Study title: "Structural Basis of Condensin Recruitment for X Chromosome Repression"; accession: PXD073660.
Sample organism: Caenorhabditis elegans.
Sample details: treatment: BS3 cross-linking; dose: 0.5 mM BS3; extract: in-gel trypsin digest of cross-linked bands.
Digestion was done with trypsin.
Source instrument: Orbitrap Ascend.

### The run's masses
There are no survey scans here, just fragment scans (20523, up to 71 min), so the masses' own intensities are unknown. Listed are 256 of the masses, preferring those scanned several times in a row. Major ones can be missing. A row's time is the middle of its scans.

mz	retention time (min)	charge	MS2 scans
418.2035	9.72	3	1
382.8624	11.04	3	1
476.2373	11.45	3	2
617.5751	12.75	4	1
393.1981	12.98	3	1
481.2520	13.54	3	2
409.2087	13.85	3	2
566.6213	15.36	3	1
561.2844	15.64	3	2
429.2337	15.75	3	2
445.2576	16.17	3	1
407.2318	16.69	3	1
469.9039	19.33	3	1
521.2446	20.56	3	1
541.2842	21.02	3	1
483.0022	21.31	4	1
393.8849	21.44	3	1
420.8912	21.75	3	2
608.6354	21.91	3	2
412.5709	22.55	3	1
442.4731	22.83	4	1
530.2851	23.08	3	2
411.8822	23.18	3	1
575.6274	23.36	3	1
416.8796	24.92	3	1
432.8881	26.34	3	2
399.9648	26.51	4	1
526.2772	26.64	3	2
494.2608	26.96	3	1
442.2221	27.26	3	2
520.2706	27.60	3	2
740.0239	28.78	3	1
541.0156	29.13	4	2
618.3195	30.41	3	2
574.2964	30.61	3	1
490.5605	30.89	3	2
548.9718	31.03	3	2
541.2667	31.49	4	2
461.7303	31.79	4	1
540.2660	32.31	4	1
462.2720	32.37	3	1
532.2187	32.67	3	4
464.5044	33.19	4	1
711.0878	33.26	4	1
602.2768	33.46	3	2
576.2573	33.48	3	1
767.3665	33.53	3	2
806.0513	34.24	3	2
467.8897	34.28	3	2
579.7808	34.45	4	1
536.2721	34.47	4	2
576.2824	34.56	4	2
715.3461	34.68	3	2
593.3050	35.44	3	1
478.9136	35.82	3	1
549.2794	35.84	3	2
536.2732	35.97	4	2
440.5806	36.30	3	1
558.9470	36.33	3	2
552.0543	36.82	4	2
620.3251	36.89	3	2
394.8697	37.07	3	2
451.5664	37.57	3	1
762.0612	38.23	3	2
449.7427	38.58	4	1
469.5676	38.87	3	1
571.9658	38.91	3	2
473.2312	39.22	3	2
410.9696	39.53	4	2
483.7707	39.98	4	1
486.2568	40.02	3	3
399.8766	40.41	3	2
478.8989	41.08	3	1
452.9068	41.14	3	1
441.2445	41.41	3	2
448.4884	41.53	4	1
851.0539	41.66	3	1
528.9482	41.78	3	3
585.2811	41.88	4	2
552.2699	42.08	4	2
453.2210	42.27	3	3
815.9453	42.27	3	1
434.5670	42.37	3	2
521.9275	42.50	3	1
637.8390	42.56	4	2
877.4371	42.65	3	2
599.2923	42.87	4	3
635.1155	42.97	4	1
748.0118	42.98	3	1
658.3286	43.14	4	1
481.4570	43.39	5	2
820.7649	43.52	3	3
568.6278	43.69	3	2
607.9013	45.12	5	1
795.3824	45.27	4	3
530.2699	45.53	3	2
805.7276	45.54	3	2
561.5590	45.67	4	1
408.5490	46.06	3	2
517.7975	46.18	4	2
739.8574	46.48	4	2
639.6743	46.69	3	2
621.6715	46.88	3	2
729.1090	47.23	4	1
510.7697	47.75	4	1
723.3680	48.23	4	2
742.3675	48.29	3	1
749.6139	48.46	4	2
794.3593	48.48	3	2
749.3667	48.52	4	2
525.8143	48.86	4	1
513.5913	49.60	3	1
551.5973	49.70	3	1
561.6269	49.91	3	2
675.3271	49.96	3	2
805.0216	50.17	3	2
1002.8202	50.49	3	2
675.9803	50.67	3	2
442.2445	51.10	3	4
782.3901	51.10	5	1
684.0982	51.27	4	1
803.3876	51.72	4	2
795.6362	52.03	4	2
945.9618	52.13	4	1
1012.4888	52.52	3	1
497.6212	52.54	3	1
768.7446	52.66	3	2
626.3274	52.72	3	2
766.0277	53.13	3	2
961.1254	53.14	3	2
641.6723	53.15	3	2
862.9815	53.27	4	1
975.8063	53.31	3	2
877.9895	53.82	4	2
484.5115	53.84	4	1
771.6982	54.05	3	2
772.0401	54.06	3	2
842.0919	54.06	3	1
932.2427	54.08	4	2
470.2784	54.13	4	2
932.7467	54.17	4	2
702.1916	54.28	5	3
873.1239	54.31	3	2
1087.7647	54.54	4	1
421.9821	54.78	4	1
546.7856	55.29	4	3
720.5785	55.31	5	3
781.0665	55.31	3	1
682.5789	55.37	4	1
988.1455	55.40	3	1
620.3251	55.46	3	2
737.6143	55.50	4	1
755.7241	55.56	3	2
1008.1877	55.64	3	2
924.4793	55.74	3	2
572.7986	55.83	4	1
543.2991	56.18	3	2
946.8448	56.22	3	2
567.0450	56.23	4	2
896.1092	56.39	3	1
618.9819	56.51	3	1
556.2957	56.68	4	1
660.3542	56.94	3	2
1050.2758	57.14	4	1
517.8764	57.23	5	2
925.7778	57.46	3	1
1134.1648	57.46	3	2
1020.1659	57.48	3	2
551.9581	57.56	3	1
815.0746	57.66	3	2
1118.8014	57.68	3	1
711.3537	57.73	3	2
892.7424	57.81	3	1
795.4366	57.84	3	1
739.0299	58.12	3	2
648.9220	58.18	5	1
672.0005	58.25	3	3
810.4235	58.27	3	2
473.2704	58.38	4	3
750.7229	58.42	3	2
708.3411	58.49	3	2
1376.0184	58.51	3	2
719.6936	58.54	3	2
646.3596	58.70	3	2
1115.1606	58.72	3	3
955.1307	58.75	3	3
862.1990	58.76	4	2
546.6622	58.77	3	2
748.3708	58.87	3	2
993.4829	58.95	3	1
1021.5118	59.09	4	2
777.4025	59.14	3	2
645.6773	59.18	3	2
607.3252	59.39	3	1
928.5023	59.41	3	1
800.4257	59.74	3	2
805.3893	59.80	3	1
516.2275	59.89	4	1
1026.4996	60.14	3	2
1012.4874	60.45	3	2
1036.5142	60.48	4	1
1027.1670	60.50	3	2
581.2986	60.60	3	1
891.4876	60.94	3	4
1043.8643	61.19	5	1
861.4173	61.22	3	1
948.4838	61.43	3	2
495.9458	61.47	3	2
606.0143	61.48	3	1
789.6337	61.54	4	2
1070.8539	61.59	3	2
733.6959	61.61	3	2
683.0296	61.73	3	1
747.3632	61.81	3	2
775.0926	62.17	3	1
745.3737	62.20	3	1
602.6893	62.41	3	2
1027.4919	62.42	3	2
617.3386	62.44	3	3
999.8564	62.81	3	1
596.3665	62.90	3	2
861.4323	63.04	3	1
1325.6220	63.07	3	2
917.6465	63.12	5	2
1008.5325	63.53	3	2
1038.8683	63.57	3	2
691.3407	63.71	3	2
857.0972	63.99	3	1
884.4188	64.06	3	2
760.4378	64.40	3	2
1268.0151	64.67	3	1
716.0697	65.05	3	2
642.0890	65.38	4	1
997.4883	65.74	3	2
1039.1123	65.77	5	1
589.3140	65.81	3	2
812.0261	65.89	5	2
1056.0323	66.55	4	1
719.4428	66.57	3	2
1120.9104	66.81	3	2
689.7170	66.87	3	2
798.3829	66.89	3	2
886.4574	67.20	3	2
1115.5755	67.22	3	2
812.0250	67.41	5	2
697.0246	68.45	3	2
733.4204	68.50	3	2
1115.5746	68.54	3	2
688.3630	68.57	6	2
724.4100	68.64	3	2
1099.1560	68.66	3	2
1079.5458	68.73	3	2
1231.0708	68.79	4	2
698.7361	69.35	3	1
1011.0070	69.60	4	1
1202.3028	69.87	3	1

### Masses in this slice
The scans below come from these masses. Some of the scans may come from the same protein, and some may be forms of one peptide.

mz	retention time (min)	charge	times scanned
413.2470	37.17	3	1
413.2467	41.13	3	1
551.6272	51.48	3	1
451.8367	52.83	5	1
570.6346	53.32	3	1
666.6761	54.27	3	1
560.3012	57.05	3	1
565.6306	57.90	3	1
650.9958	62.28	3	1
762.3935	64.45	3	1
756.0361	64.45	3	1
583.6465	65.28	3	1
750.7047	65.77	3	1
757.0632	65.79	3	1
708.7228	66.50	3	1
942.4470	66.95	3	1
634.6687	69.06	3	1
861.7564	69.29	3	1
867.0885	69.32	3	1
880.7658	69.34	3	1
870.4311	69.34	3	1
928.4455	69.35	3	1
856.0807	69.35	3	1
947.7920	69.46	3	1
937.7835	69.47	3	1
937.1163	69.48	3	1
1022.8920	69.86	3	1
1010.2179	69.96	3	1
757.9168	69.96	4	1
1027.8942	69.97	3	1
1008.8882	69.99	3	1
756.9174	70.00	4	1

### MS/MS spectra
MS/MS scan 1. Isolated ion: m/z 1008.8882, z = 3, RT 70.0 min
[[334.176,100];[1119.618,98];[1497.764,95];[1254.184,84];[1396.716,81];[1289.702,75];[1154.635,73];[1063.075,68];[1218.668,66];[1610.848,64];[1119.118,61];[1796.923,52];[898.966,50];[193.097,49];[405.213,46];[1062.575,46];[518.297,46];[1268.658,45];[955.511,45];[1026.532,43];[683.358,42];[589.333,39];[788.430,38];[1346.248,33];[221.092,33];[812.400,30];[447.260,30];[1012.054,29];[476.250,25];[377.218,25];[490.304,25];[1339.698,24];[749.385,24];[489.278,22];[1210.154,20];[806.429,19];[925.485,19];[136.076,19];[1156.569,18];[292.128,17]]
Marked peaks: 136.076: imm(Y), 193.097: a2, 221.092: b2, 334.176: b3, 447.260: b4, 489.278: y4, 490.304: a5, 518.297: b5, 589.333: b6, 683.358: y6, 749.385: y14(2+), 788.430: b8, 812.400: y7, 898.966: y16(2+), 925.485: y8, 955.511: y17(2+), 1012.054: y18(2+), 1026.532: y9, 1062.575: y19(2+), 1063.075: y19(2+) isotope, 1119.118: y20(2+), 1119.618: y20(2+) isotope, 1154.635: y21(2+), 1210.154: y22-NH3(2+), 1218.668: y22(2+), 1254.184: y23(2+), 1268.658: y11, 1289.702: y24(2+), 1339.698: y12, 1346.248: y25(2+), 1396.716: y13, 1497.764: y14, 1610.848: y15, 1796.923: y16
Candidates: {"GYILAAQALTLLWLTGALETLEGHSNLR": 0.99}

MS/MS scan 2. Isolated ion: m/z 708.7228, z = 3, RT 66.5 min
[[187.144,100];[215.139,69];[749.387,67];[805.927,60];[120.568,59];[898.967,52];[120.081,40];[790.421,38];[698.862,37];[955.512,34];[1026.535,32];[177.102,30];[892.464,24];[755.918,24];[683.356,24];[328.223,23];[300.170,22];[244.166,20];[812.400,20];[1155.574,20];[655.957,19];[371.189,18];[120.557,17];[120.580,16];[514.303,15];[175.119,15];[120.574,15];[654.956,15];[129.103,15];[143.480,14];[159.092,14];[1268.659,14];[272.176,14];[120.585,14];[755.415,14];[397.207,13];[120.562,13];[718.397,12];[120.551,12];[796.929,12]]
Relative to scan 1, this peptide measures about 900.50 Da lighter. The peaks in common include that scan's y6, y7, y9, y11, y14(2+), y16(2+) and y17(2+).
Marked peaks: 159.092: imm(W), 175.119: y1, 187.144: a2, 215.139: b2, 272.176: int LW-CO, 300.170: int LW, 328.223: b3, 371.189: int GALE, 514.303: b4, 683.356: y6, 698.862: y13(2+), 749.387: y14(2+), 796.929: y15-H2O(2+), 805.927: y15(2+), 812.400: y7, 898.967: y16(2+), 955.512: y17(2+), 1026.535: y9, 1155.574: y10, 1268.659: y11
Candidates: {"TLLWLTGALETLEGHSNLR": 0.99}

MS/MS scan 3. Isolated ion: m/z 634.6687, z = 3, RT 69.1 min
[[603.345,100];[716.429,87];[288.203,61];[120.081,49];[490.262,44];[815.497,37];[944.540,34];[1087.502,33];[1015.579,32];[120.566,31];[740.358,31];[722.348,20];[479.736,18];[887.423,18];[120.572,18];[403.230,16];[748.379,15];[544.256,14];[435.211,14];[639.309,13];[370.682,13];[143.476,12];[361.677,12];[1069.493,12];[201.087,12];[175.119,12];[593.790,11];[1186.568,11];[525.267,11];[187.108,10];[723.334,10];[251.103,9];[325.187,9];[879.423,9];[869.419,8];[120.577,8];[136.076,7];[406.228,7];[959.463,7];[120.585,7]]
Marked peaks: 120.081: imm(F), 175.119: y1, 201.087: int AE, 288.203: y2, 325.187: int PIN, 403.230: y3, 490.262: y4, 525.267: b5, 603.345: y5, 639.309: b6, 716.429: y6, 722.348: b7-H2O, 723.334: b7-NH3, 740.358: b7, 815.497: y7, 869.419: b8-H2O, 887.423: b8, 944.540: y8, 1015.579: y9, 1069.493: b10-H2O, 1087.502: b10, 1186.568: b11
Candidates: {"QADPINTFAEVLISDLR": 0.99}

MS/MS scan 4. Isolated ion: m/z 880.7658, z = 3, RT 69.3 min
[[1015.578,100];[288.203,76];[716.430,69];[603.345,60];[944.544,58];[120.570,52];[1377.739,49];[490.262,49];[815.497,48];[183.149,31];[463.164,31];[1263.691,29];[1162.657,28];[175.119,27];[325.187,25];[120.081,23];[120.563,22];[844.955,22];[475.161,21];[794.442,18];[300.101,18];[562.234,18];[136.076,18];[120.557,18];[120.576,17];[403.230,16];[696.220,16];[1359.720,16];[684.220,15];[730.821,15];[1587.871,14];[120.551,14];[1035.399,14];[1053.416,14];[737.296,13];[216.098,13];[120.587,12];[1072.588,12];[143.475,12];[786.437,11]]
Compared with scan 3, the neutral mass is about 738.29 Da heavier. The peaks in common include that scan's y2, y3, y4, y5, y6, y7, y8 and y9.
Marked peaks: 120.081: imm(F), 136.076: imm(Y), 175.119: y1, 216.098: int NT, 288.203: y2, 300.101: b2-NH3, 325.187: int PIN, 403.230: y3, 463.164: b3-NH3, 475.161: int C[Carbamidomethyl]QAD, 490.262: y4, 562.234: b4-NH3, 603.345: y5, 716.430: y6, 794.442: y14(2+), 815.497: y7, 944.544: y8, 1015.578: y9, 1035.399: b8-H2O, 1053.416: b8, 1263.691: y11, 1359.720: y12-H2O, 1377.739: y12, 1587.871: y14
Candidates: {"QM[Carbamidomethyl]YVC[Carbamidomethyl]QADPINTFAEVLISDLR": 0.60}

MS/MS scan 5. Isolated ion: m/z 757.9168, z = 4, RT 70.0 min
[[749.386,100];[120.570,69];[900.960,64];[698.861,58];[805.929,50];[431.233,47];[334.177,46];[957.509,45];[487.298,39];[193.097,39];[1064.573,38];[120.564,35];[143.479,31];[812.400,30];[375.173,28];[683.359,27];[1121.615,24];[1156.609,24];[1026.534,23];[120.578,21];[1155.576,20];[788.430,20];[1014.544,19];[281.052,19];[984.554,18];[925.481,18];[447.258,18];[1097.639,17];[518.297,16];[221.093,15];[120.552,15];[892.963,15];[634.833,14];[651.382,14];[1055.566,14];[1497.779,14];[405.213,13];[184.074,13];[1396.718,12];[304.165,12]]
Compared with scan 1, the neutral mass is about 4.00 Da heavier. Shared peaks include scan 1's b8, y6, y7, y8, y9, y13, y14 and y14(2+). Moved by the same mass, divided by the ion's charge: that scan's y16(2+) to 900.960, y17(2+) to 957.509, y19(2+) to 1064.573.
Marked peaks: 193.097: a2, 221.093: b2, 304.165: int LW[Trp->Kynurenin], 334.177: b3, 405.213: int W[Trp->Kynurenin]LT, 447.258: b4, 518.297: b5, 634.833: y11(2+), 683.359: y6, 698.861: y13(2+), 749.386: y14(2+), 788.430: b8, 805.929: y15(2+), 812.400: y7, 900.960: y16(2+), 925.481: y8, 957.509: y17(2+), 984.554: b10-H2O, 1026.534: y9, 1055.566: y19-H2O(2+), 1064.573: y19(2+), 1097.639: b11-H2O, 1155.576: y10, 1396.718: y13, 1497.779: y14
Candidates: {"GYILAAQALTLLW[Trp->Kynurenin]LTGALETLEGHSNLR": 0.90}

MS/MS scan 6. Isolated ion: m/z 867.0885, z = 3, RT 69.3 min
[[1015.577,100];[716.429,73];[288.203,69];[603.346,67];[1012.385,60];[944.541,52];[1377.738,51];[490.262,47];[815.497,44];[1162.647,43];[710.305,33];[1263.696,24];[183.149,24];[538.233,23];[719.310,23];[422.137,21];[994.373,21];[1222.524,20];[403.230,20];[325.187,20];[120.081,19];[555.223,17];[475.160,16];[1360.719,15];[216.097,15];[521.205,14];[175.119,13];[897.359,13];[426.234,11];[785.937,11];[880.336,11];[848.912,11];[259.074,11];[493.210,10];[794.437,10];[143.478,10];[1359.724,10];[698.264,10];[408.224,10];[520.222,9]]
Relative to scan 3, this peptide measures about 697.26 Da heavier. Recurring here: scan 3's y2, y3, y4, y5, y6, y7, y8 and y9. Shifted by that mass: scan 3's b5 to 1222.524 (b10 here).
Marked peaks: 120.081: imm(F), 175.119: y1, 216.097: int NT, 259.074: b2-NH3, 288.203: y2, 325.187: int PIN, 403.230: y3, 422.137: b3-NH3, 426.234: int PINT, 475.160: int C[Carbamidomethyl]QAD, 490.262: y4, 520.222: b4-H2O, 521.205: b4-NH3, 538.233: b4, 603.346: y5, 698.264: b5, 716.429: y6, 794.437: y14(2+), 815.497: y7, 880.336: b7-NH3, 897.359: b7, 944.541: y8, 994.373: b8-H2O, 1012.385: b8, 1015.577: y9, 1162.647: y10, 1222.524: b10, 1263.696: y11, 1359.724: y12-H2O, 1360.719: y12-NH3, 1377.738: y12
Candidates: {"QM[Oxidation]YVC[Carbamidomethyl]QADPINTFAEVLISDLR": 0.99}

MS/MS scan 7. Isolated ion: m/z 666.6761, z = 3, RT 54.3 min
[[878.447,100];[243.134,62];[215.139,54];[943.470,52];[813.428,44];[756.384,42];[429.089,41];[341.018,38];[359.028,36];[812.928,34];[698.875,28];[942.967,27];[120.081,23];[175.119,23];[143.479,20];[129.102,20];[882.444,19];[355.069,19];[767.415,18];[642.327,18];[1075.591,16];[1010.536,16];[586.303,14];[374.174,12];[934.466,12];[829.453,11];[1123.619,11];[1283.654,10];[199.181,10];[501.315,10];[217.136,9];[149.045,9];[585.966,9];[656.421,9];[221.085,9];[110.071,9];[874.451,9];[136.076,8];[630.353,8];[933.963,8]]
Marked peaks: 110.071: imm(H), 175.119: y1, 215.139: a2, 243.134: b2, 374.174: b3, 501.315: y4, 585.966: y14(3+), 586.303: y14(3+) isotope, 630.353: y5, 642.327: y10(2+), 698.875: y11(2+), 756.384: y12(2+), 767.415: y6, 812.928: y13(2+), 813.428: y13(2+) isotope, 878.447: y14(2+), 882.444: y7, 933.963: y15-H2O(2+), 934.466: y15-H2O(2+) isotope, 942.967: y15(2+), 943.470: y15(2+) isotope, 1010.536: y8, 1123.619: y9, 1283.654: y10
Candidates: {"IEMLDLC[Carbamidomethyl]LKDHEVNIR": 0.99}

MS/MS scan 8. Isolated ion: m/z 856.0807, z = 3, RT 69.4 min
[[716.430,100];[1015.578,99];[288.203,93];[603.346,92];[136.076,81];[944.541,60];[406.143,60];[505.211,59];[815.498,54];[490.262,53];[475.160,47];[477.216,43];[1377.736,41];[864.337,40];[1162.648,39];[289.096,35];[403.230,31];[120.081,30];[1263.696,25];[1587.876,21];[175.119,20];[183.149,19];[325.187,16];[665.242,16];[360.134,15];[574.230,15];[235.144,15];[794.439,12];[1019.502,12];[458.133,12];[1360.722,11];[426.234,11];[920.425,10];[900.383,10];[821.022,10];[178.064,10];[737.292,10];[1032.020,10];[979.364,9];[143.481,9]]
Relative to scan 6, this peptide measures about 33.02 Da lighter. The peaks in common include scan 6's y6, y7, y8, y9, y10, y11, y12 and y14(2+). Shifted by that mass: scan 6's b4 to 505.211, b5 to 665.242, b7 to 864.337, b8 to 979.364.
Marked peaks: 120.081: imm(F), 136.076: imm(Y), 175.119: y1, 288.203: y2, 289.096: int C[Carbamidomethyl]Q, 325.187: int PIN, 360.134: int C[Carbamidomethyl]QA, 403.230: y3, 406.143: b3, 426.234: int PINT, 475.160: int C[Carbamidomethyl]QAD, 477.216: a4, 490.262: y4, 505.211: b4, 603.346: y5, 665.242: b5, 716.430: y6, 794.439: y14(2+), 815.498: y7, 864.337: b7, 944.541: y8, 979.364: b8, 1015.578: y9, 1162.648: y10, 1263.696: y11, 1360.722: y12-NH3, 1377.736: y12, 1587.876: y14
Candidates: {"[Gln->pyro-Glu]-QMYVC[Carbamidomethyl]QADPINTFAEVLISDLR": 0.99}

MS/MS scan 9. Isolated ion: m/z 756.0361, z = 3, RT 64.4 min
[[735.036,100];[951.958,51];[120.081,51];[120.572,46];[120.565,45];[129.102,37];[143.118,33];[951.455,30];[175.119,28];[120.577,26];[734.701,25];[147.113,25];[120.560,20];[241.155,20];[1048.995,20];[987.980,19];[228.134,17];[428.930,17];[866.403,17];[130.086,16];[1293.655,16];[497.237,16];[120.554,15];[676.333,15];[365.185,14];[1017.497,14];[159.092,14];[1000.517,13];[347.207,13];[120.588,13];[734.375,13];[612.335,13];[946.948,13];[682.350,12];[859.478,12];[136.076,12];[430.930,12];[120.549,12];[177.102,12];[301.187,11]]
Marked peaks: 120.081: imm(F), 129.102: y1-H2O, 130.086: y1-NH3, 143.118: a2, 147.113: y1, 159.092: imm(W), 228.134: b3, 301.187: y3-CH4SO, 365.185: y3, 612.335: y6-CH4SO, 676.333: y6, 734.701: parent-CH4SO(3+)
Candidates: {"GLGFLQEIPIPSNWPVDAM[Oxidation]K and a potassium ion in place of a proton (+37.956 Da), position not fixed by the fragments": 0.25}

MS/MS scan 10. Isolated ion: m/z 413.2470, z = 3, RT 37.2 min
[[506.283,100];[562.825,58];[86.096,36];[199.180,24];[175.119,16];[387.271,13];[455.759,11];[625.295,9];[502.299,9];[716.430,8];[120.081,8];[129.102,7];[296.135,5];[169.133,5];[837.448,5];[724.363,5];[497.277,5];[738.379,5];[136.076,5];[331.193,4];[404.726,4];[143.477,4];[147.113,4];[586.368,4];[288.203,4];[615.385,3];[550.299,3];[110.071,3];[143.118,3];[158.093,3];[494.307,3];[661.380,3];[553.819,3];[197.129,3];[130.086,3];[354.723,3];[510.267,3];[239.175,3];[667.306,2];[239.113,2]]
Marked peaks: 86.096: imm(L/I), 110.071: imm(H), 158.093: y1-NH3, 175.119: y1, 199.180: a2, 288.203: y2, 296.135: int TH[Carbamidomethyl], 387.271: y3, 455.759: y7(2+), 497.277: y8-H2O(2+), 502.299: y4, 506.283: y8(2+), 510.267: int ITH[Carbamidomethyl]T, 553.819: y9-H2O(2+), 562.825: y9(2+), 615.385: y5, 716.430: y6
Candidates: {"LITH[Carbamidomethyl]TLDVIR": 0.90}

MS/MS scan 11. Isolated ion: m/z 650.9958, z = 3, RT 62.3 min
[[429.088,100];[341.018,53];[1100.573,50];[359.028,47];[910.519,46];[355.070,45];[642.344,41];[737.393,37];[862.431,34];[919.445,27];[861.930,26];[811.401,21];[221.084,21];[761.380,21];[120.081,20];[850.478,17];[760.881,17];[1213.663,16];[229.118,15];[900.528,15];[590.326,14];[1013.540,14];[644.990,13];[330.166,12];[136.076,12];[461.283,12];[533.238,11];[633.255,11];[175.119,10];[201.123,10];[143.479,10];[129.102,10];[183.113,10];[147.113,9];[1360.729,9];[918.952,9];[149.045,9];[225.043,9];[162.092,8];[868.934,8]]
Marked peaks: 120.081: imm(F), 136.076: imm(Y), 175.119: y1, 201.123: a2, 229.118: b2, 330.166: b3, 461.283: y4, 590.326: y5, 644.990: parent-H2O(3+), 737.393: y6, 760.881: y12(2+), 761.380: y12(2+) isotope, 811.401: y13(2+), 850.478: y7, 861.930: y14(2+), 862.431: y14(2+) isotope, 919.445: y15(2+), 1013.540: y8, 1100.573: y9, 1213.663: y10, 1360.729: y11
Candidates: {"IN[Deamidated]TTC[Carbamidomethyl]FISYIFETGKR": 0.98}

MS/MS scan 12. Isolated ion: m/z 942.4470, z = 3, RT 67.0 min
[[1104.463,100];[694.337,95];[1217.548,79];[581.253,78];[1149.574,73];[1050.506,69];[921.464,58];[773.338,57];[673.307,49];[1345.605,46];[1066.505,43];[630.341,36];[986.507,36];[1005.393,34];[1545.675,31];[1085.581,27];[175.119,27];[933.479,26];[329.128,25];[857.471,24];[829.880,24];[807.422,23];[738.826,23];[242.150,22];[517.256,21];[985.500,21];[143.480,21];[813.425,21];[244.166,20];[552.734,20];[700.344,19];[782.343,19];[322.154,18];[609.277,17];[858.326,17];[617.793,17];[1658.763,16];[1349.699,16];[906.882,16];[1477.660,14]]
Marked peaks: no assignments
Candidates: no confident match

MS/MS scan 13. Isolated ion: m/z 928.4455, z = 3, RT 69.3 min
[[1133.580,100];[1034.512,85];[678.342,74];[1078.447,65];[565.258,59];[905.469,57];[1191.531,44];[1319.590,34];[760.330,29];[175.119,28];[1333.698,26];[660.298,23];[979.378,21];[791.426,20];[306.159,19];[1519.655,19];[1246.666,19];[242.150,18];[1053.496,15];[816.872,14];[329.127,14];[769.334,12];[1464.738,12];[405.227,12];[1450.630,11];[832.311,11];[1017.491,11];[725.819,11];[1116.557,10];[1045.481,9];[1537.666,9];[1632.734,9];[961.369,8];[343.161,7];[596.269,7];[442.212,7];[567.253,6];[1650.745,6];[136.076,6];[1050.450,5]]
Marked peaks: 136.076: imm(Y), 175.119: y1, 242.150: int LQ, 306.159: y2, 343.161: int VEN, 405.227: y3, 565.258: y4, 596.269: b10(2+), 660.298: b11(2+), 678.342: y5, 725.819: b12(2+), 760.330: b13-H2O(2+), 769.334: b13(2+), 791.426: y6, 816.872: b14-H2O(2+), 832.311: b7, 905.469: y7, 961.369: b8-H2O, 979.378: b8, 1017.491: y8-NH3, 1034.512: y8, 1050.450: a9, 1053.496: b18(2+), 1078.447: b9, 1116.557: y9-NH3, 1133.580: y9, 1191.531: b10, 1246.666: y10, 1319.590: b11, 1333.698: y11, 1450.630: b12, 1464.738: y12, 1519.655: b13-H2O, 1537.666: b13, 1632.734: b14-H2O, 1650.745: b14
Candidates: {"ADYEDHTFVLQMSIVENIIC[Carbamidomethyl]VMR": 0.99}

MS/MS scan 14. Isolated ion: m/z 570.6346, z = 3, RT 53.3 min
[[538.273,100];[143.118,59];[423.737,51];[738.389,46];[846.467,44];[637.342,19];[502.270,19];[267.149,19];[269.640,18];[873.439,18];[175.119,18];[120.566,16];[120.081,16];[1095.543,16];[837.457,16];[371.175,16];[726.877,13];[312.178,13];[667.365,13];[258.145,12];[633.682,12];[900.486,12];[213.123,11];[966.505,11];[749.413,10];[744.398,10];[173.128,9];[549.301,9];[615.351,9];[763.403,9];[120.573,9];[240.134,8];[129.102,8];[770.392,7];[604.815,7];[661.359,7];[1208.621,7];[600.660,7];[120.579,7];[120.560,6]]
Marked peaks: 143.118: a1, 175.119: y1, 240.134: b2-H2O, 258.145: b2, 269.640: y4(2+), 312.178: y2, 371.175: b3-H2O, 502.270: b4, 538.273: y4, 604.815: y10(2+), 615.351: b5, 637.342: y5, 661.359: y11(2+), 726.877: y12(2+), 738.389: y6, 744.398: b6, 770.392: y13(2+), 837.457: y7, 873.439: b7, 966.505: y8, 1095.543: y9, 1208.621: y10
Candidates: {"[Carbamidomethyl]-LSMIIEEVTVPEHR": 0.90}

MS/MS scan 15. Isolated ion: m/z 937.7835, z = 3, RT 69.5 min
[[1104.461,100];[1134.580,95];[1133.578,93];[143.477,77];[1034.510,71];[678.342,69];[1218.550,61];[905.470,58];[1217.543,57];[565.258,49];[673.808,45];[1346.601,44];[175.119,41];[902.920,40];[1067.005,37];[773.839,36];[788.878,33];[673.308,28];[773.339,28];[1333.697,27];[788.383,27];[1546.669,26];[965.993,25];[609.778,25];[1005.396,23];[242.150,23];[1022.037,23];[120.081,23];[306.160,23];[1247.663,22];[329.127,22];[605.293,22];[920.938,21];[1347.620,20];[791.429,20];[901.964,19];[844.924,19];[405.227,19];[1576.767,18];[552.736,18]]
Compared with scan 13, this peptide measures about 28.01 Da heavier. Shared peaks include that scan's y3, y4, y5, y6, y7, y8, y9 and y11. Shifted by that mass: that scan's b11 to 1347.620.
Marked peaks: 120.081: imm(F), 175.119: y1, 306.160: y2, 405.227: y3, 565.258: y4, 678.342: y5, 788.383: y13-NH3(2+), 788.878: y13-NH3(2+) isotope, 791.429: y6, 844.924: y14-NH3(2+), 905.470: y7, 1034.510: y8, 1133.578: y9, 1134.580: y9 isotope, 1333.697: y11, 1347.620: b11
Candidates: {"[Dimethyl]-ADYEDHTFVLQMSIVENIIC[Carbamidomethyl]VMR": 0.90}

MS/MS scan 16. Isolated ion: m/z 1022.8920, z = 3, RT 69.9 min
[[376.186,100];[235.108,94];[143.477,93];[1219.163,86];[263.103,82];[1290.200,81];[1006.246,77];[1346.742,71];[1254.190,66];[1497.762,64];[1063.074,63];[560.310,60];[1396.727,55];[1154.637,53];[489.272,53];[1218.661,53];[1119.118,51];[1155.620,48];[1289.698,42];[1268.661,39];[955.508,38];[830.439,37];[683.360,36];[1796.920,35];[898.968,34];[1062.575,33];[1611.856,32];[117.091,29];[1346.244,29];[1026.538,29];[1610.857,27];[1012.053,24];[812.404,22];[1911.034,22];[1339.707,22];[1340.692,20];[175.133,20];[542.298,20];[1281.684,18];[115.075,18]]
Marked peaks: 235.108: a2, 263.103: b2, 376.186: b3, 489.272: b4, 542.298: b5-H2O, 560.310: b5, 683.360: y6, 812.404: y7, 830.439: b8, 898.968: y16(2+), 955.508: y17(2+), 1012.053: y18(2+), 1026.538: y9, 1062.575: y19(2+), 1063.074: y19(2+) isotope, 1119.118: y20(2+), 1154.637: y21(2+), 1218.661: y22(2+), 1219.163: y22(2+) isotope, 1254.190: y23(2+), 1268.661: y11, 1289.698: b24(2+), 1290.200: b24(2+) isotope, 1339.707: y12, 1346.244: y25(2+), 1346.742: y25(2+) isotope, 1396.727: y13, 1497.762: y14, 1610.857: y15, 1611.856: y15 isotope, 1796.920: y16
Candidates: {"[Acetyl]-GYILAAQALTLLWLTGALETLEGHSNLR": 0.30}

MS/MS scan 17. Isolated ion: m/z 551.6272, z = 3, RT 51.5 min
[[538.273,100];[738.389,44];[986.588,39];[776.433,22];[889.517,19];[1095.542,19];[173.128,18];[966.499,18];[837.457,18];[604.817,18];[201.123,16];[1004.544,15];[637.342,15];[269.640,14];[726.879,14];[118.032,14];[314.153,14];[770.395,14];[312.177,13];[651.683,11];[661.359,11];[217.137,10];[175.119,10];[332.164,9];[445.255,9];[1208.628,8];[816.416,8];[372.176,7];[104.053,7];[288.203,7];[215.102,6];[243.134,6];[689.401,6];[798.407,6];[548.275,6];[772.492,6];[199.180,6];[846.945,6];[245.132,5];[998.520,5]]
Compared with scan 14, this peptide measures about 57.02 Da lighter. Recurring here: that scan's y7, y8, y9, y10, y10(2+), y11(2+), y12(2+) and y13(2+). Moved by the same mass: scan 14's b2 to 201.123, b7 to 816.416.
Marked peaks: 104.053: imm(M), 173.128: a2, 175.119: y1, 201.123: b2, 217.137: int MI-CO, 243.134: int IE, 245.132: int MI, 269.640: y4(2+), 312.177: y2, 314.153: b3-H2O, 332.164: b3, 372.176: int IEE, 538.273: y4, 548.275: y9(2+), 604.817: y10(2+), 637.342: y5, 661.359: y11(2+), 726.879: y12(2+), 738.389: y6, 770.395: y13(2+), 798.407: b7-H2O, 816.416: b7, 837.457: y7, 966.499: y8, 998.520: b9-H2O, 1095.542: y9, 1208.628: y10
Candidates: {"LSMIIEEVTVPEHR": 0.99}

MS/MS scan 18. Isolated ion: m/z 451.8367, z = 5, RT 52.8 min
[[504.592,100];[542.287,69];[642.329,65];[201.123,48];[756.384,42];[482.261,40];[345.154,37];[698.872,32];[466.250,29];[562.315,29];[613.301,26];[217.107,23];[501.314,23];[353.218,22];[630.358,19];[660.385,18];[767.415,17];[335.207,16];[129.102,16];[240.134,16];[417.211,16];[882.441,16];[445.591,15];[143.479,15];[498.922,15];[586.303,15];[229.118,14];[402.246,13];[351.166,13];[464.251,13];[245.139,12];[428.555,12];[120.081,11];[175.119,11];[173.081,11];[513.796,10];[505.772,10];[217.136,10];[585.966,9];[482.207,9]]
Against scan 7, this peptide measures about 257.14 Da heavier. Recurring here: that scan's y4, y5, y6, y7, y10(2+), y11(2+), y12(2+) and y14(3+).
Marked peaks: 175.119: y1, 201.123: int LD-CO, 229.118: int LD, 240.134: b2-H2O, 353.218: b3-H2O, 402.246: y3, 428.555: y10(3+), 466.250: y11(3+), 482.261: b4-H2O, 501.314: y4, 504.592: y12(3+), 505.772: y8(2+), 542.287: y13(3+), 562.315: y9(2+), 585.966: y14(3+), 586.303: y14(3+) isotope, 613.301: b5-H2O, 630.358: y5, 642.329: y10(2+), 698.872: y11(2+), 756.384: y12(2+), 767.415: y6, 882.441: y7
Candidates: {"EKIEMLDLC[Carbamidomethyl]LKDHEVNIR": 0.99}

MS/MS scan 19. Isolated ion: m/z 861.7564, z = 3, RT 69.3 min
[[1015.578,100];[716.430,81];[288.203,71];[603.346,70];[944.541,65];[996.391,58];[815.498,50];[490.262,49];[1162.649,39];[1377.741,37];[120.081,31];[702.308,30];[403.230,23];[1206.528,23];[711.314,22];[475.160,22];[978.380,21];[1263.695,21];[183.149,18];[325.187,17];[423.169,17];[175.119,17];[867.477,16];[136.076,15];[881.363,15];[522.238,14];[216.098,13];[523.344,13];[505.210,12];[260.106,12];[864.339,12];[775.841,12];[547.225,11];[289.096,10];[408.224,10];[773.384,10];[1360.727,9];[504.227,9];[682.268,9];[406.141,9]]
Compared with scan 6, this peptide measures about 16.00 Da lighter. The peaks in common include scan 6's y5, y6, y7, y8, y9, y10, y11 and y12. Shifted by that mass: scan 6's b4 to 522.238, b5 to 682.268, b7 to 881.363, b8 to 996.391, b10 to 1206.528.
Marked peaks: 120.081: imm(F), 136.076: imm(Y), 175.119: y1, 216.098: int NT, 260.106: b2, 288.203: y2, 289.096: int C[Carbamidomethyl]Q, 325.187: int PIN, 403.230: y3, 406.141: b3-NH3, 423.169: b3, 475.160: int C[Carbamidomethyl]QAD, 490.262: y4, 504.227: b4-H2O, 505.210: b4-NH3, 522.238: b4, 603.346: y5, 682.268: b5, 716.430: y6, 815.498: y7, 864.339: b7-NH3, 881.363: b7, 944.541: y8, 978.380: b8-H2O, 996.391: b8, 1015.578: y9, 1162.649: y10, 1206.528: b10, 1263.695: y11, 1377.741: y12
Candidates: {"QMYVC[Carbamidomethyl]QADPINTFAEVLISDLR": 0.99}

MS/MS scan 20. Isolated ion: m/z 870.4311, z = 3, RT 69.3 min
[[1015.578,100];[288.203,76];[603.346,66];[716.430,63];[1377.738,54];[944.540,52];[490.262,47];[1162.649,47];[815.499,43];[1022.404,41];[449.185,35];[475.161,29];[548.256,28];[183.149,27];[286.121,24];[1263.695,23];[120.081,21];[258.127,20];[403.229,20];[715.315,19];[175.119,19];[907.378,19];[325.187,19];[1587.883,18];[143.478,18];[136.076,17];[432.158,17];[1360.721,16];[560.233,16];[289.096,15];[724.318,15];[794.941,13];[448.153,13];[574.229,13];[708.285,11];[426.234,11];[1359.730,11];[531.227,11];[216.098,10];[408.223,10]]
Against scan 19, the neutral mass is about 26.02 Da heavier. Shared peaks include scan 19's y5, y6, y7, y8, y9, y10, y11 and y12. Moved by the same mass: scan 19's b3 to 449.185, b4 to 548.256, b5 to 708.285, b7 to 907.378, b8 to 1022.404.
Marked peaks: 120.081: imm(F), 136.076: imm(Y), 175.119: y1, 216.098: int NT, 258.127: a2, 286.121: b2, 288.203: y2, 289.096: int C[Carbamidomethyl]Q, 325.187: int PIN, 403.229: y3, 426.234: int PINT, 432.158: b3-NH3, 449.185: b3, 475.161: int C[Carbamidomethyl]QAD, 490.262: y4, 531.227: b4-NH3, 548.256: b4, 603.346: y5, 708.285: b5, 716.430: y6, 815.499: y7, 907.378: b7, 944.540: y8, 1015.578: y9, 1022.404: b8, 1162.649: y10, 1263.695: y11, 1359.730: y12-H2O, 1360.721: y12-NH3, 1377.738: y12, 1587.883: y14
Candidates: {"[Delta:H(2)C(2)]-QMYVC[Carbamidomethyl]QADPINTFAEVLISDLR": 0.85}

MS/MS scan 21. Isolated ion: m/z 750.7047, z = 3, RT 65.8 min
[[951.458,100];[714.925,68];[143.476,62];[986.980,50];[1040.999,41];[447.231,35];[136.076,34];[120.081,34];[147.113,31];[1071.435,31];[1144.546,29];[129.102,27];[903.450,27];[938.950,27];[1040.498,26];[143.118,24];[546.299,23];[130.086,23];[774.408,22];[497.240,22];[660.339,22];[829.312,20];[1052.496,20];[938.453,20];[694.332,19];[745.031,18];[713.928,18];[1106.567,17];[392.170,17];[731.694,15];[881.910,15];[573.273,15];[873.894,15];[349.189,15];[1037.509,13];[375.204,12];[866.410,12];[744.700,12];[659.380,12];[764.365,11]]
Marked peaks: 120.081: imm(F), 129.102: y1-H2O, 130.086: y1-NH3, 143.118: a2, 147.113: y1, 349.189: y3, 375.204: b4, 660.339: y6, 731.694: y19(3+), 744.700: parent-H2O(3+), 745.031: parent-NH3(3+), 881.910: y15(2+), 938.453: y16(2+), 938.950: y16(2+) isotope, 1040.498: y18(2+), 1040.999: y18(2+) isotope, 1106.567: b10, 1144.546: y10
Candidates: {"GLGFLQEIPIPSNWPVDAMK, carrying a potassium ion in place of a proton (+37.956 Da) at an undetermined site": 0.40}

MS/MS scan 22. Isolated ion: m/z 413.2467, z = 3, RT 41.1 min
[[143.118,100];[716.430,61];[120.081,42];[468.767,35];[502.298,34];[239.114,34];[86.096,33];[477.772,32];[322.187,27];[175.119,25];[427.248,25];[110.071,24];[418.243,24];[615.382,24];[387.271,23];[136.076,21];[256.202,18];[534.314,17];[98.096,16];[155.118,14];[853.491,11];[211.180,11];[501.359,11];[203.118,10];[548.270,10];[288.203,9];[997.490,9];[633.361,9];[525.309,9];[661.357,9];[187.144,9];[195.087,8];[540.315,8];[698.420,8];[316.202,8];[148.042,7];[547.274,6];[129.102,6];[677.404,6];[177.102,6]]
Same precursor as scan 10, but 4 min later. A modification may sit on another residue here, which would move the fragments between the two sites. Recurring here: scan 10's y1, y2, y3, y4, y5 and y6.
Marked peaks: 86.096: imm(L/I), 110.071: imm(H), 143.118: a1, 175.119: y1, 239.114: int TH, 256.202: a2, 288.203: y2, 387.271: y3, 418.243: y7-H2O(2+), 427.248: y7(2+), 468.767: y8-H2O(2+), 477.772: y8(2+), 502.298: y4, 525.309: y9-H2O(2+), 534.314: y9(2+), 615.382: y5, 698.420: y6-H2O, 716.430: y6, 853.491: y7
Candidates: {"[Carbamidomethyl]-LITHTLDVIR": 0.85}

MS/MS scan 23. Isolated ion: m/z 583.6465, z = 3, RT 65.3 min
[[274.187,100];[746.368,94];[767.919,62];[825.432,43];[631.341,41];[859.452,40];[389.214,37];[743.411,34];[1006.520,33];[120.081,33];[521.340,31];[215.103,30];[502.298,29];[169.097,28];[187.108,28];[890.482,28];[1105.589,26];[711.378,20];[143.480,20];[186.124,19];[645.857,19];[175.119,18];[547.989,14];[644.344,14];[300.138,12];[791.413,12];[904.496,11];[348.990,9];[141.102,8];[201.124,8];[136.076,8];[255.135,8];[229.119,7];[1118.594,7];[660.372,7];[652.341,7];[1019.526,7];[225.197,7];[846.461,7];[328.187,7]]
Marked peaks: 120.081: imm(F), 175.119: y1, 187.108: a2, 201.124: int DL-CO, 215.103: b2, 229.119: int DL, 274.187: y2, 328.187: b3, 389.214: y3, 502.298: y4, 631.341: y5, 644.344: b5, 645.857: y10(2+), 711.378: y11(2+), 743.411: b6, 746.368: y6, 767.919: y12(2+), 825.432: y13(2+), 859.452: y7, 890.482: b7, 1006.520: y8, 1105.589: y9, 1118.594: b9
Candidates: {"VDLMK[Carbamidomethyl]VFLDEIDVR": 0.90}

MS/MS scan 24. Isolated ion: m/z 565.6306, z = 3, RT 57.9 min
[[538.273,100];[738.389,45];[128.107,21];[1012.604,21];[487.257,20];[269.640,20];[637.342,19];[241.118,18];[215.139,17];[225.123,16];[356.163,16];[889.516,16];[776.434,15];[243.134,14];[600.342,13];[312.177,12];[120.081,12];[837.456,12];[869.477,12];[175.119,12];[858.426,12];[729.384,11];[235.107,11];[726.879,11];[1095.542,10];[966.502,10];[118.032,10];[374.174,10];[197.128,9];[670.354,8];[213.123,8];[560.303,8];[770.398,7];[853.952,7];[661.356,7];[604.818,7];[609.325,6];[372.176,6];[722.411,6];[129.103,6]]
Relative to scan 14, this peptide measures about 15.01 Da lighter. The peaks in common include scan 14's y6, y7, y8, y9, y10(2+), y11(2+), y12(2+) and y13(2+). Moved by the same mass: that scan's b2 to 243.134, b4 to 487.257, b5 to 600.342, b6 to 729.384, b7 to 858.426.
Marked peaks: 128.107: a1, 175.119: y1, 197.128: int VP, 215.139: a2, 225.123: b2-H2O, 243.134: b2, 269.640: y4(2+), 312.177: y2, 356.163: b3-H2O, 372.176: int IEE, 374.174: b3, 487.257: b4, 538.273: y4, 600.342: b5, 604.818: y10(2+), 637.342: y5, 661.356: y11(2+), 726.879: y12(2+), 729.384: b6, 738.389: y6, 770.398: y13(2+), 837.456: y7, 858.426: b7, 966.502: y8, 1095.542: y9
Candidates: {"[Acetyl]-LSMIIEEVTVPEHR": 0.90}

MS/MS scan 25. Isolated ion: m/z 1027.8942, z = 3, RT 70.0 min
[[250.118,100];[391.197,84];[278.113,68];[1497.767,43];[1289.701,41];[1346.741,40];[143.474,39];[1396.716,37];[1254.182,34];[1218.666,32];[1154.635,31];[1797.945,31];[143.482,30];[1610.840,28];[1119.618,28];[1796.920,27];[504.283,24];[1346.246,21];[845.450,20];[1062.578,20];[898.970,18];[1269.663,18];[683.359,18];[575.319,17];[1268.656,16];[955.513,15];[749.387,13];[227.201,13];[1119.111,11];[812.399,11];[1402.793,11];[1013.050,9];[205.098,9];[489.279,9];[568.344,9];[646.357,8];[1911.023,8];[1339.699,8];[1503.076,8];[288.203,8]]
Compared with scan 1, the neutral mass is about 57.02 Da heavier. Recurring here: that scan's y17(2+), y19(2+), y20(2+), y21(2+), y22(2+), y23(2+), y24(2+) and y25(2+). Shifted by that mass: scan 1's b2 to 278.113, b3 to 391.197, b4 to 504.283, b5 to 575.319, b6 to 646.357.
Marked peaks: 250.118: a2, 278.113: b2, 288.203: y2, 391.197: b3, 489.279: y4, 504.283: b4, 575.319: b5, 646.357: b6, 683.359: y6, 749.387: y14(2+), 812.399: y7, 845.450: b8, 898.970: y16(2+), 955.513: y17(2+), 1062.578: y19(2+), 1119.111: y20(2+), 1119.618: y20(2+) isotope, 1154.635: y21(2+), 1218.666: y22(2+), 1254.182: y23(2+), 1268.656: y11, 1269.663: y11 isotope, 1289.701: y24(2+), 1339.699: y12, 1346.246: y25(2+), 1346.741: y25(2+) isotope, 1396.716: y13, 1402.793: y26(2+), 1497.767: y14, 1610.840: y15, 1796.920: y16
Candidates: {"[Carbamidomethyl]-GYILAAQALTLLWLTGALETLEGHSNLR": 0.70}

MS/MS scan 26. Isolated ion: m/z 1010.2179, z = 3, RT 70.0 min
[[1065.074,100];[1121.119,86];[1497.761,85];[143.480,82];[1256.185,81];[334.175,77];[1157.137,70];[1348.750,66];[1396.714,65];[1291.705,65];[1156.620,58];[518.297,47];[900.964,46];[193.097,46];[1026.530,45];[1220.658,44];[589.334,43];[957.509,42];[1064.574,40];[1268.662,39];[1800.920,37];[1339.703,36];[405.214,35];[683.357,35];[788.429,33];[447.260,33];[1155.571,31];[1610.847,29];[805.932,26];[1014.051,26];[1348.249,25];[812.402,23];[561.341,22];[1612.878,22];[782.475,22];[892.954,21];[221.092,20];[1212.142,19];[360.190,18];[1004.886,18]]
The same neutral mass as scan 5, at another charge and at about the same time. Shared peaks include that scan's y9, y10, y13, y14, y15(2+), y16(2+), y17(2+) and y19(2+).
Marked peaks: 193.097: a2, 221.092: b2, 334.175: b3, 405.214: int W[Trp->Kynurenin]LT, 447.260: b4, 518.297: b5, 561.341: a6, 589.334: b6, 683.357: y6, 788.429: b8, 805.932: y15(2+), 812.402: y7, 900.964: y16(2+), 957.509: y17(2+), 1014.051: y18(2+), 1026.530: y9, 1064.574: y19(2+), 1065.074: y19(2+) isotope, 1121.119: y20(2+), 1155.571: y10, 1156.620: y21(2+), 1212.142: y22-NH3(2+), 1220.658: y22(2+), 1256.185: y23(2+), 1268.662: y11, 1291.705: y24(2+), 1339.703: y12, 1348.249: y25(2+), 1348.750: y25(2+) isotope, 1396.714: y13, 1497.761: y14, 1610.847: y15, 1800.920: y16
Candidates: {"GYILAAQALTLLW[Trp->Kynurenin]LTGALETLEGHSNLR": 0.90}

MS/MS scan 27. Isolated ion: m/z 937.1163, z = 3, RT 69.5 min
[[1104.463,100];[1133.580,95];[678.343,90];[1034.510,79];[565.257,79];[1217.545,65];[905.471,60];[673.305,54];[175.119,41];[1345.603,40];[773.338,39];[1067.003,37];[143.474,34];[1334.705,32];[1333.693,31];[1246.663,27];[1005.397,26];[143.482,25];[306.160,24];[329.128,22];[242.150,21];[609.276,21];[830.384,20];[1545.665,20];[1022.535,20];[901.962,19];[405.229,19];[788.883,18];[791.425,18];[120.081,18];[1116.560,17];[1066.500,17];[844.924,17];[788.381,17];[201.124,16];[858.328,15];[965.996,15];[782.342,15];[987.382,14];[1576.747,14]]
Marked peaks: no assignments
Candidates: no confident match

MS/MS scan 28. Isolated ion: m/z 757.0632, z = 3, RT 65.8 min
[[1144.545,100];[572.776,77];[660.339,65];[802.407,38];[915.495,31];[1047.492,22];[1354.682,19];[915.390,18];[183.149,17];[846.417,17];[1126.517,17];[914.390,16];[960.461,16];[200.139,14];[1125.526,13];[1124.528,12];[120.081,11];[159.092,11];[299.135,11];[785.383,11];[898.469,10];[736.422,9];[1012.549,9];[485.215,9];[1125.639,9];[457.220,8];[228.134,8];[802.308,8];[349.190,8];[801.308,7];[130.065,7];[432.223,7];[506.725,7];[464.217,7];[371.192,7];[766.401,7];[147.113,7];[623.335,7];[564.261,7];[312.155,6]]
Marked peaks: 120.081: imm(F), 147.113: y1, 159.092: imm(W), 200.139: a2, 228.134: b2, 299.135: int PSN, 312.155: int PVD, 349.190: y3, 371.192: int LQE, 432.223: b4, 464.217: y4, 485.215: int PSNW, 564.261: y10-NH3(2+), 572.776: y10(2+), 660.339: y6, 785.383: b7-NH3, 802.407: b7, 846.417: y7, 898.469: b8-NH3, 915.495: b8, 960.461: y8, 1012.549: b9, 1047.492: y9, 1125.639: b10, 1144.545: y10, 1354.682: y12
Candidates: {"[Carbamidomethyl]-GLGFLQEIPIPSNWPVDAMK": 0.50}

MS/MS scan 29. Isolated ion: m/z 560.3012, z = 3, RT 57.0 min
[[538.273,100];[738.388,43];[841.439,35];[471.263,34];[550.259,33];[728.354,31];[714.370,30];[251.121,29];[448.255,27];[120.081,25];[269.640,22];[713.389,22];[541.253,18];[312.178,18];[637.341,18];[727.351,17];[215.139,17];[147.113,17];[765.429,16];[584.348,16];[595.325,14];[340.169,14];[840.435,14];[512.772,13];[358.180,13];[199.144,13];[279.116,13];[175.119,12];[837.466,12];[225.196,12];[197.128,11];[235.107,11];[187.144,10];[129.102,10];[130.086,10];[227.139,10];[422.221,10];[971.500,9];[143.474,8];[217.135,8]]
Relative to scan 17, this peptide measures about 26.02 Da heavier. Shared peaks include that scan's y1, y2, y4, y4(2+), y5, y6 and y7. Shifted by that mass: that scan's b2 to 227.139, b3 to 358.180.
Marked peaks: 175.119: y1, 197.128: int VP, 199.144: a2, 227.139: b2, 269.640: y4(2+), 312.178: y2, 340.169: b3-H2O, 358.180: b3, 471.263: b4, 538.273: y4, 584.348: b5, 637.341: y5, 713.389: b6, 738.388: y6, 837.466: y7
Candidates: {"[Delta:H(2)C(2)]-LSMIIEEVTVPEHR": 0.90}

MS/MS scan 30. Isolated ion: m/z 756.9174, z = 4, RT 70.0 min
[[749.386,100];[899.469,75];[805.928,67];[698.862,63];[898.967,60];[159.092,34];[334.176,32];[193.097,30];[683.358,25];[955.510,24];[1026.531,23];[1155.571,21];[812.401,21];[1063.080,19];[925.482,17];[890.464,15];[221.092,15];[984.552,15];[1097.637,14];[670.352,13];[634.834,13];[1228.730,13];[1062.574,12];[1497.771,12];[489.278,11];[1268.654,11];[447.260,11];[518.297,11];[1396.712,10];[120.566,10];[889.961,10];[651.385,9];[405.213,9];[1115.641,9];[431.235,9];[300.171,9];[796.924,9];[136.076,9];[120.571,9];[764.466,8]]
Same neutral mass as scan 1, at another charge and at about the same time. The peaks in common include that scan's y9, y11, y13, y14, y14(2+), y16(2+), y17(2+) and y19(2+).
Marked peaks: 136.076: imm(Y), 159.092: imm(W), 193.097: a2, 221.092: b2, 300.171: int LW, 334.176: b3, 447.260: b4, 489.278: y4, 518.297: b5, 634.834: y11(2+), 670.352: y12(2+), 683.358: y6, 698.862: y13(2+), 749.386: y14(2+), 796.924: y15-H2O(2+), 805.928: y15(2+), 812.401: y7, 889.961: y16-H2O(2+), 890.464: y16-H2O(2+) isotope, 898.967: y16(2+), 899.469: y16(2+) isotope, 925.482: y8, 955.510: y17(2+), 984.552: b10-H2O, 1026.531: y9, 1062.574: y19(2+), 1063.080: y19(2+) isotope, 1097.637: b11-H2O, 1115.641: b11, 1155.571: y10, 1228.730: b12, 1268.654: y11, 1396.712: y13, 1497.771: y14
Candidates: {"GYILAAQALTLLWLTGALETLEGHSNLR": 0.99}

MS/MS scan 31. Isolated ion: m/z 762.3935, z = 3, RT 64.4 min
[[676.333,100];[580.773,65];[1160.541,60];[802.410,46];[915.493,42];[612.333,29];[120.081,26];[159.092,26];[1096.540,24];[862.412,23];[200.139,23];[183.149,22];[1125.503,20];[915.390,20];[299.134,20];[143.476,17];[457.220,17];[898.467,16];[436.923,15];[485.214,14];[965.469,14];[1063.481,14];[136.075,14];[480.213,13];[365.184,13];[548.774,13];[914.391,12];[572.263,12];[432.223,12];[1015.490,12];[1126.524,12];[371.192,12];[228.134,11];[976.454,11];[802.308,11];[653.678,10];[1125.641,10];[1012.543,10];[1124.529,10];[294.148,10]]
Marked peaks: 120.081: imm(F), 159.092: imm(W), 200.139: a2, 228.134: b2, 294.148: y2, 299.134: int PSN, 365.184: y3, 371.192: int LQE, 432.223: b4, 480.213: y4, 485.214: int PSNW, 548.774: y10-CH4SO(2+), 572.263: y10-NH3(2+), 580.773: y10(2+), 612.333: y6-CH4SO, 676.333: y6, 802.410: b7, 862.412: y7, 898.467: b8-NH3, 915.493: b8, 976.454: y8, 1012.543: b9, 1063.481: y9, 1096.540: y10-CH4SO, 1160.541: y10
Candidates: {"[Carbamidomethyl]-GLGFLQEIPIPSNWPVDAM[Oxidation]K": 0.65}

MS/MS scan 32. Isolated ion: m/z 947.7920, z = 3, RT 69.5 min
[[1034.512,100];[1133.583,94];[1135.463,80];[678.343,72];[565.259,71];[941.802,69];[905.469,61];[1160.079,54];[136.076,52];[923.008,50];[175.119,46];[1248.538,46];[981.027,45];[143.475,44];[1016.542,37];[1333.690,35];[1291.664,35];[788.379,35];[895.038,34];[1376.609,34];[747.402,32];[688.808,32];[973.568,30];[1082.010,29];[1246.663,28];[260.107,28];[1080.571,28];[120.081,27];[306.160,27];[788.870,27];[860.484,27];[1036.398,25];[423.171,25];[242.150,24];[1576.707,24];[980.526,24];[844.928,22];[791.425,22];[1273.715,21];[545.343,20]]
Marked peaks: 120.081: imm(F), 136.076: imm(Y), 260.107: b2, 423.171: b3, 545.343: y4, 747.402: y6, 860.484: y7, 923.008: y16(2+), 941.802: parent-H2O(3+), 973.568: y8, 980.526: y17(2+), 981.027: y17(2+) isotope, 1080.571: y19(2+)
Candidates: {"QMYVC[Carbamidomethyl]Q[Deamidated]ADPINTFAEVLISDLREK": 0.35, "QMYVC[Carbamidomethyl]QADPINTFAEVLISDLREK at M+1": 0.20, "QMYVC[Carbamidomethyl]QADPIN[Deamidated]TFAEVLISDLREK": 0.10}

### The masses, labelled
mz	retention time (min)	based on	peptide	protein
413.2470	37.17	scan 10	LITH[Carbamidomethyl]TLDVIR	capg-1
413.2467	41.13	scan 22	[Carbamidomethyl]-LITHTLDVIR	capg-1
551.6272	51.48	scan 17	LSMIIEEVTVPEHR	capg-1
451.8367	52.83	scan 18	EKIEMLDLC[Carbamidomethyl]LKDHEVNIR	capg-1
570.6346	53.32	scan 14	[Carbamidomethyl]-LSMIIEEVTVPEHR	capg-1
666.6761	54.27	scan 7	IEMLDLC[Carbamidomethyl]LKDHEVNIR	capg-1
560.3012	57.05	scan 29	[Delta:H(2)C(2)]-LSMIIEEVTVPEHR	capg-1
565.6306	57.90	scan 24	[Acetyl]-LSMIIEEVTVPEHR	capg-1
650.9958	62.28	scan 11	IN[Deamidated]TTC[Carbamidomethyl]FISYIFETGKR	capg-1
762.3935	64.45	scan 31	[Carbamidomethyl]-GLGFLQEIPIPSNWPVDAM[Oxidation]K (uncertain)	capg-1, if the peptide is right
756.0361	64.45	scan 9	GLGFLQEIPIPSNWPVDAM[Oxidation]K + a potassium ion in place of a proton (+37.956 Da) (site open) (only a guess)	capg-1, if the peptide is right
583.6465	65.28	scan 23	VDLMK[Carbamidomethyl]VFLDEIDVR	capg-1
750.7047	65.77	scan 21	GLGFLQEIPIPSNWPVDAMK + a potassium ion in place of a proton (+37.956 Da) (site open) (only a guess)	capg-1, if the peptide is right
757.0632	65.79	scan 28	[Carbamidomethyl]-GLGFLQEIPIPSNWPVDAMK (uncertain)	capg-1, if the peptide is right
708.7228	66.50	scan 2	TLLWLTGALETLEGHSNLR	capg-1
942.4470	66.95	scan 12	not assigned	-
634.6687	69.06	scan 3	QADPINTFAEVLISDLR	capg-1
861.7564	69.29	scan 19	QMYVC[Carbamidomethyl]QADPINTFAEVLISDLR	capg-1
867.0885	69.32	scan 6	QM[Oxidation]YVC[Carbamidomethyl]QADPINTFAEVLISDLR	capg-1
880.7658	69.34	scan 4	QM[Carbamidomethyl]YVC[Carbamidomethyl]QADPINTFAEVLISDLR (uncertain)	capg-1, if the peptide is right
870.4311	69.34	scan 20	[Delta:H(2)C(2)]-QMYVC[Carbamidomethyl]QADPINTFAEVLISDLR	capg-1
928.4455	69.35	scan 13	ADYEDHTFVLQMSIVENIIC[Carbamidomethyl]VMR	capg-1
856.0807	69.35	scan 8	[Gln->pyro-Glu]-QMYVC[Carbamidomethyl]QADPINTFAEVLISDLR	capg-1
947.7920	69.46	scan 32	QMYVC[Carbamidomethyl]Q[Deamidated]ADPINTFAEVLISDLREK (only a guess)	capg-1, if the peptide is right
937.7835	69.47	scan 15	[Dimethyl]-ADYEDHTFVLQMSIVENIIC[Carbamidomethyl]VMR	capg-1
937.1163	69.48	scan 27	not assigned	-
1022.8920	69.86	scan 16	[Acetyl]-GYILAAQALTLLWLTGALETLEGHSNLR (only a guess)	capg-1, if the peptide is right
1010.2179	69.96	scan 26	GYILAAQALTLLW[Trp->Kynurenin]LTGALETLEGHSNLR	capg-1
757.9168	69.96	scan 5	GYILAAQALTLLW[Trp->Kynurenin]LTGALETLEGHSNLR	capg-1
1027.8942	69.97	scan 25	[Carbamidomethyl]-GYILAAQALTLLWLTGALETLEGHSNLR (uncertain)	capg-1, if the peptide is right
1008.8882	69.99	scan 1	GYILAAQALTLLWLTGALETLEGHSNLR	capg-1
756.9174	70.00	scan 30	GYILAAQALTLLWLTGALETLEGHSNLR	capg-1

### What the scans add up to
- Scans 1, 2, 3, 5, 6, 7, 8, 10, 11, 13, 14, 15, 17, 18, 19, 20, 22, 23, 24, 26, 29 and 30: 11 peptides of Condensin complex subunit capg-1 (capg-1, G5EFJ4). These scans cover residues 126-153, 197-212, 339-356, 405-432, 434-465 and 561-583 of its 1153 residues. Scans 4, 9, 16, 21, 25, 28, 31 and 32 may belong here too.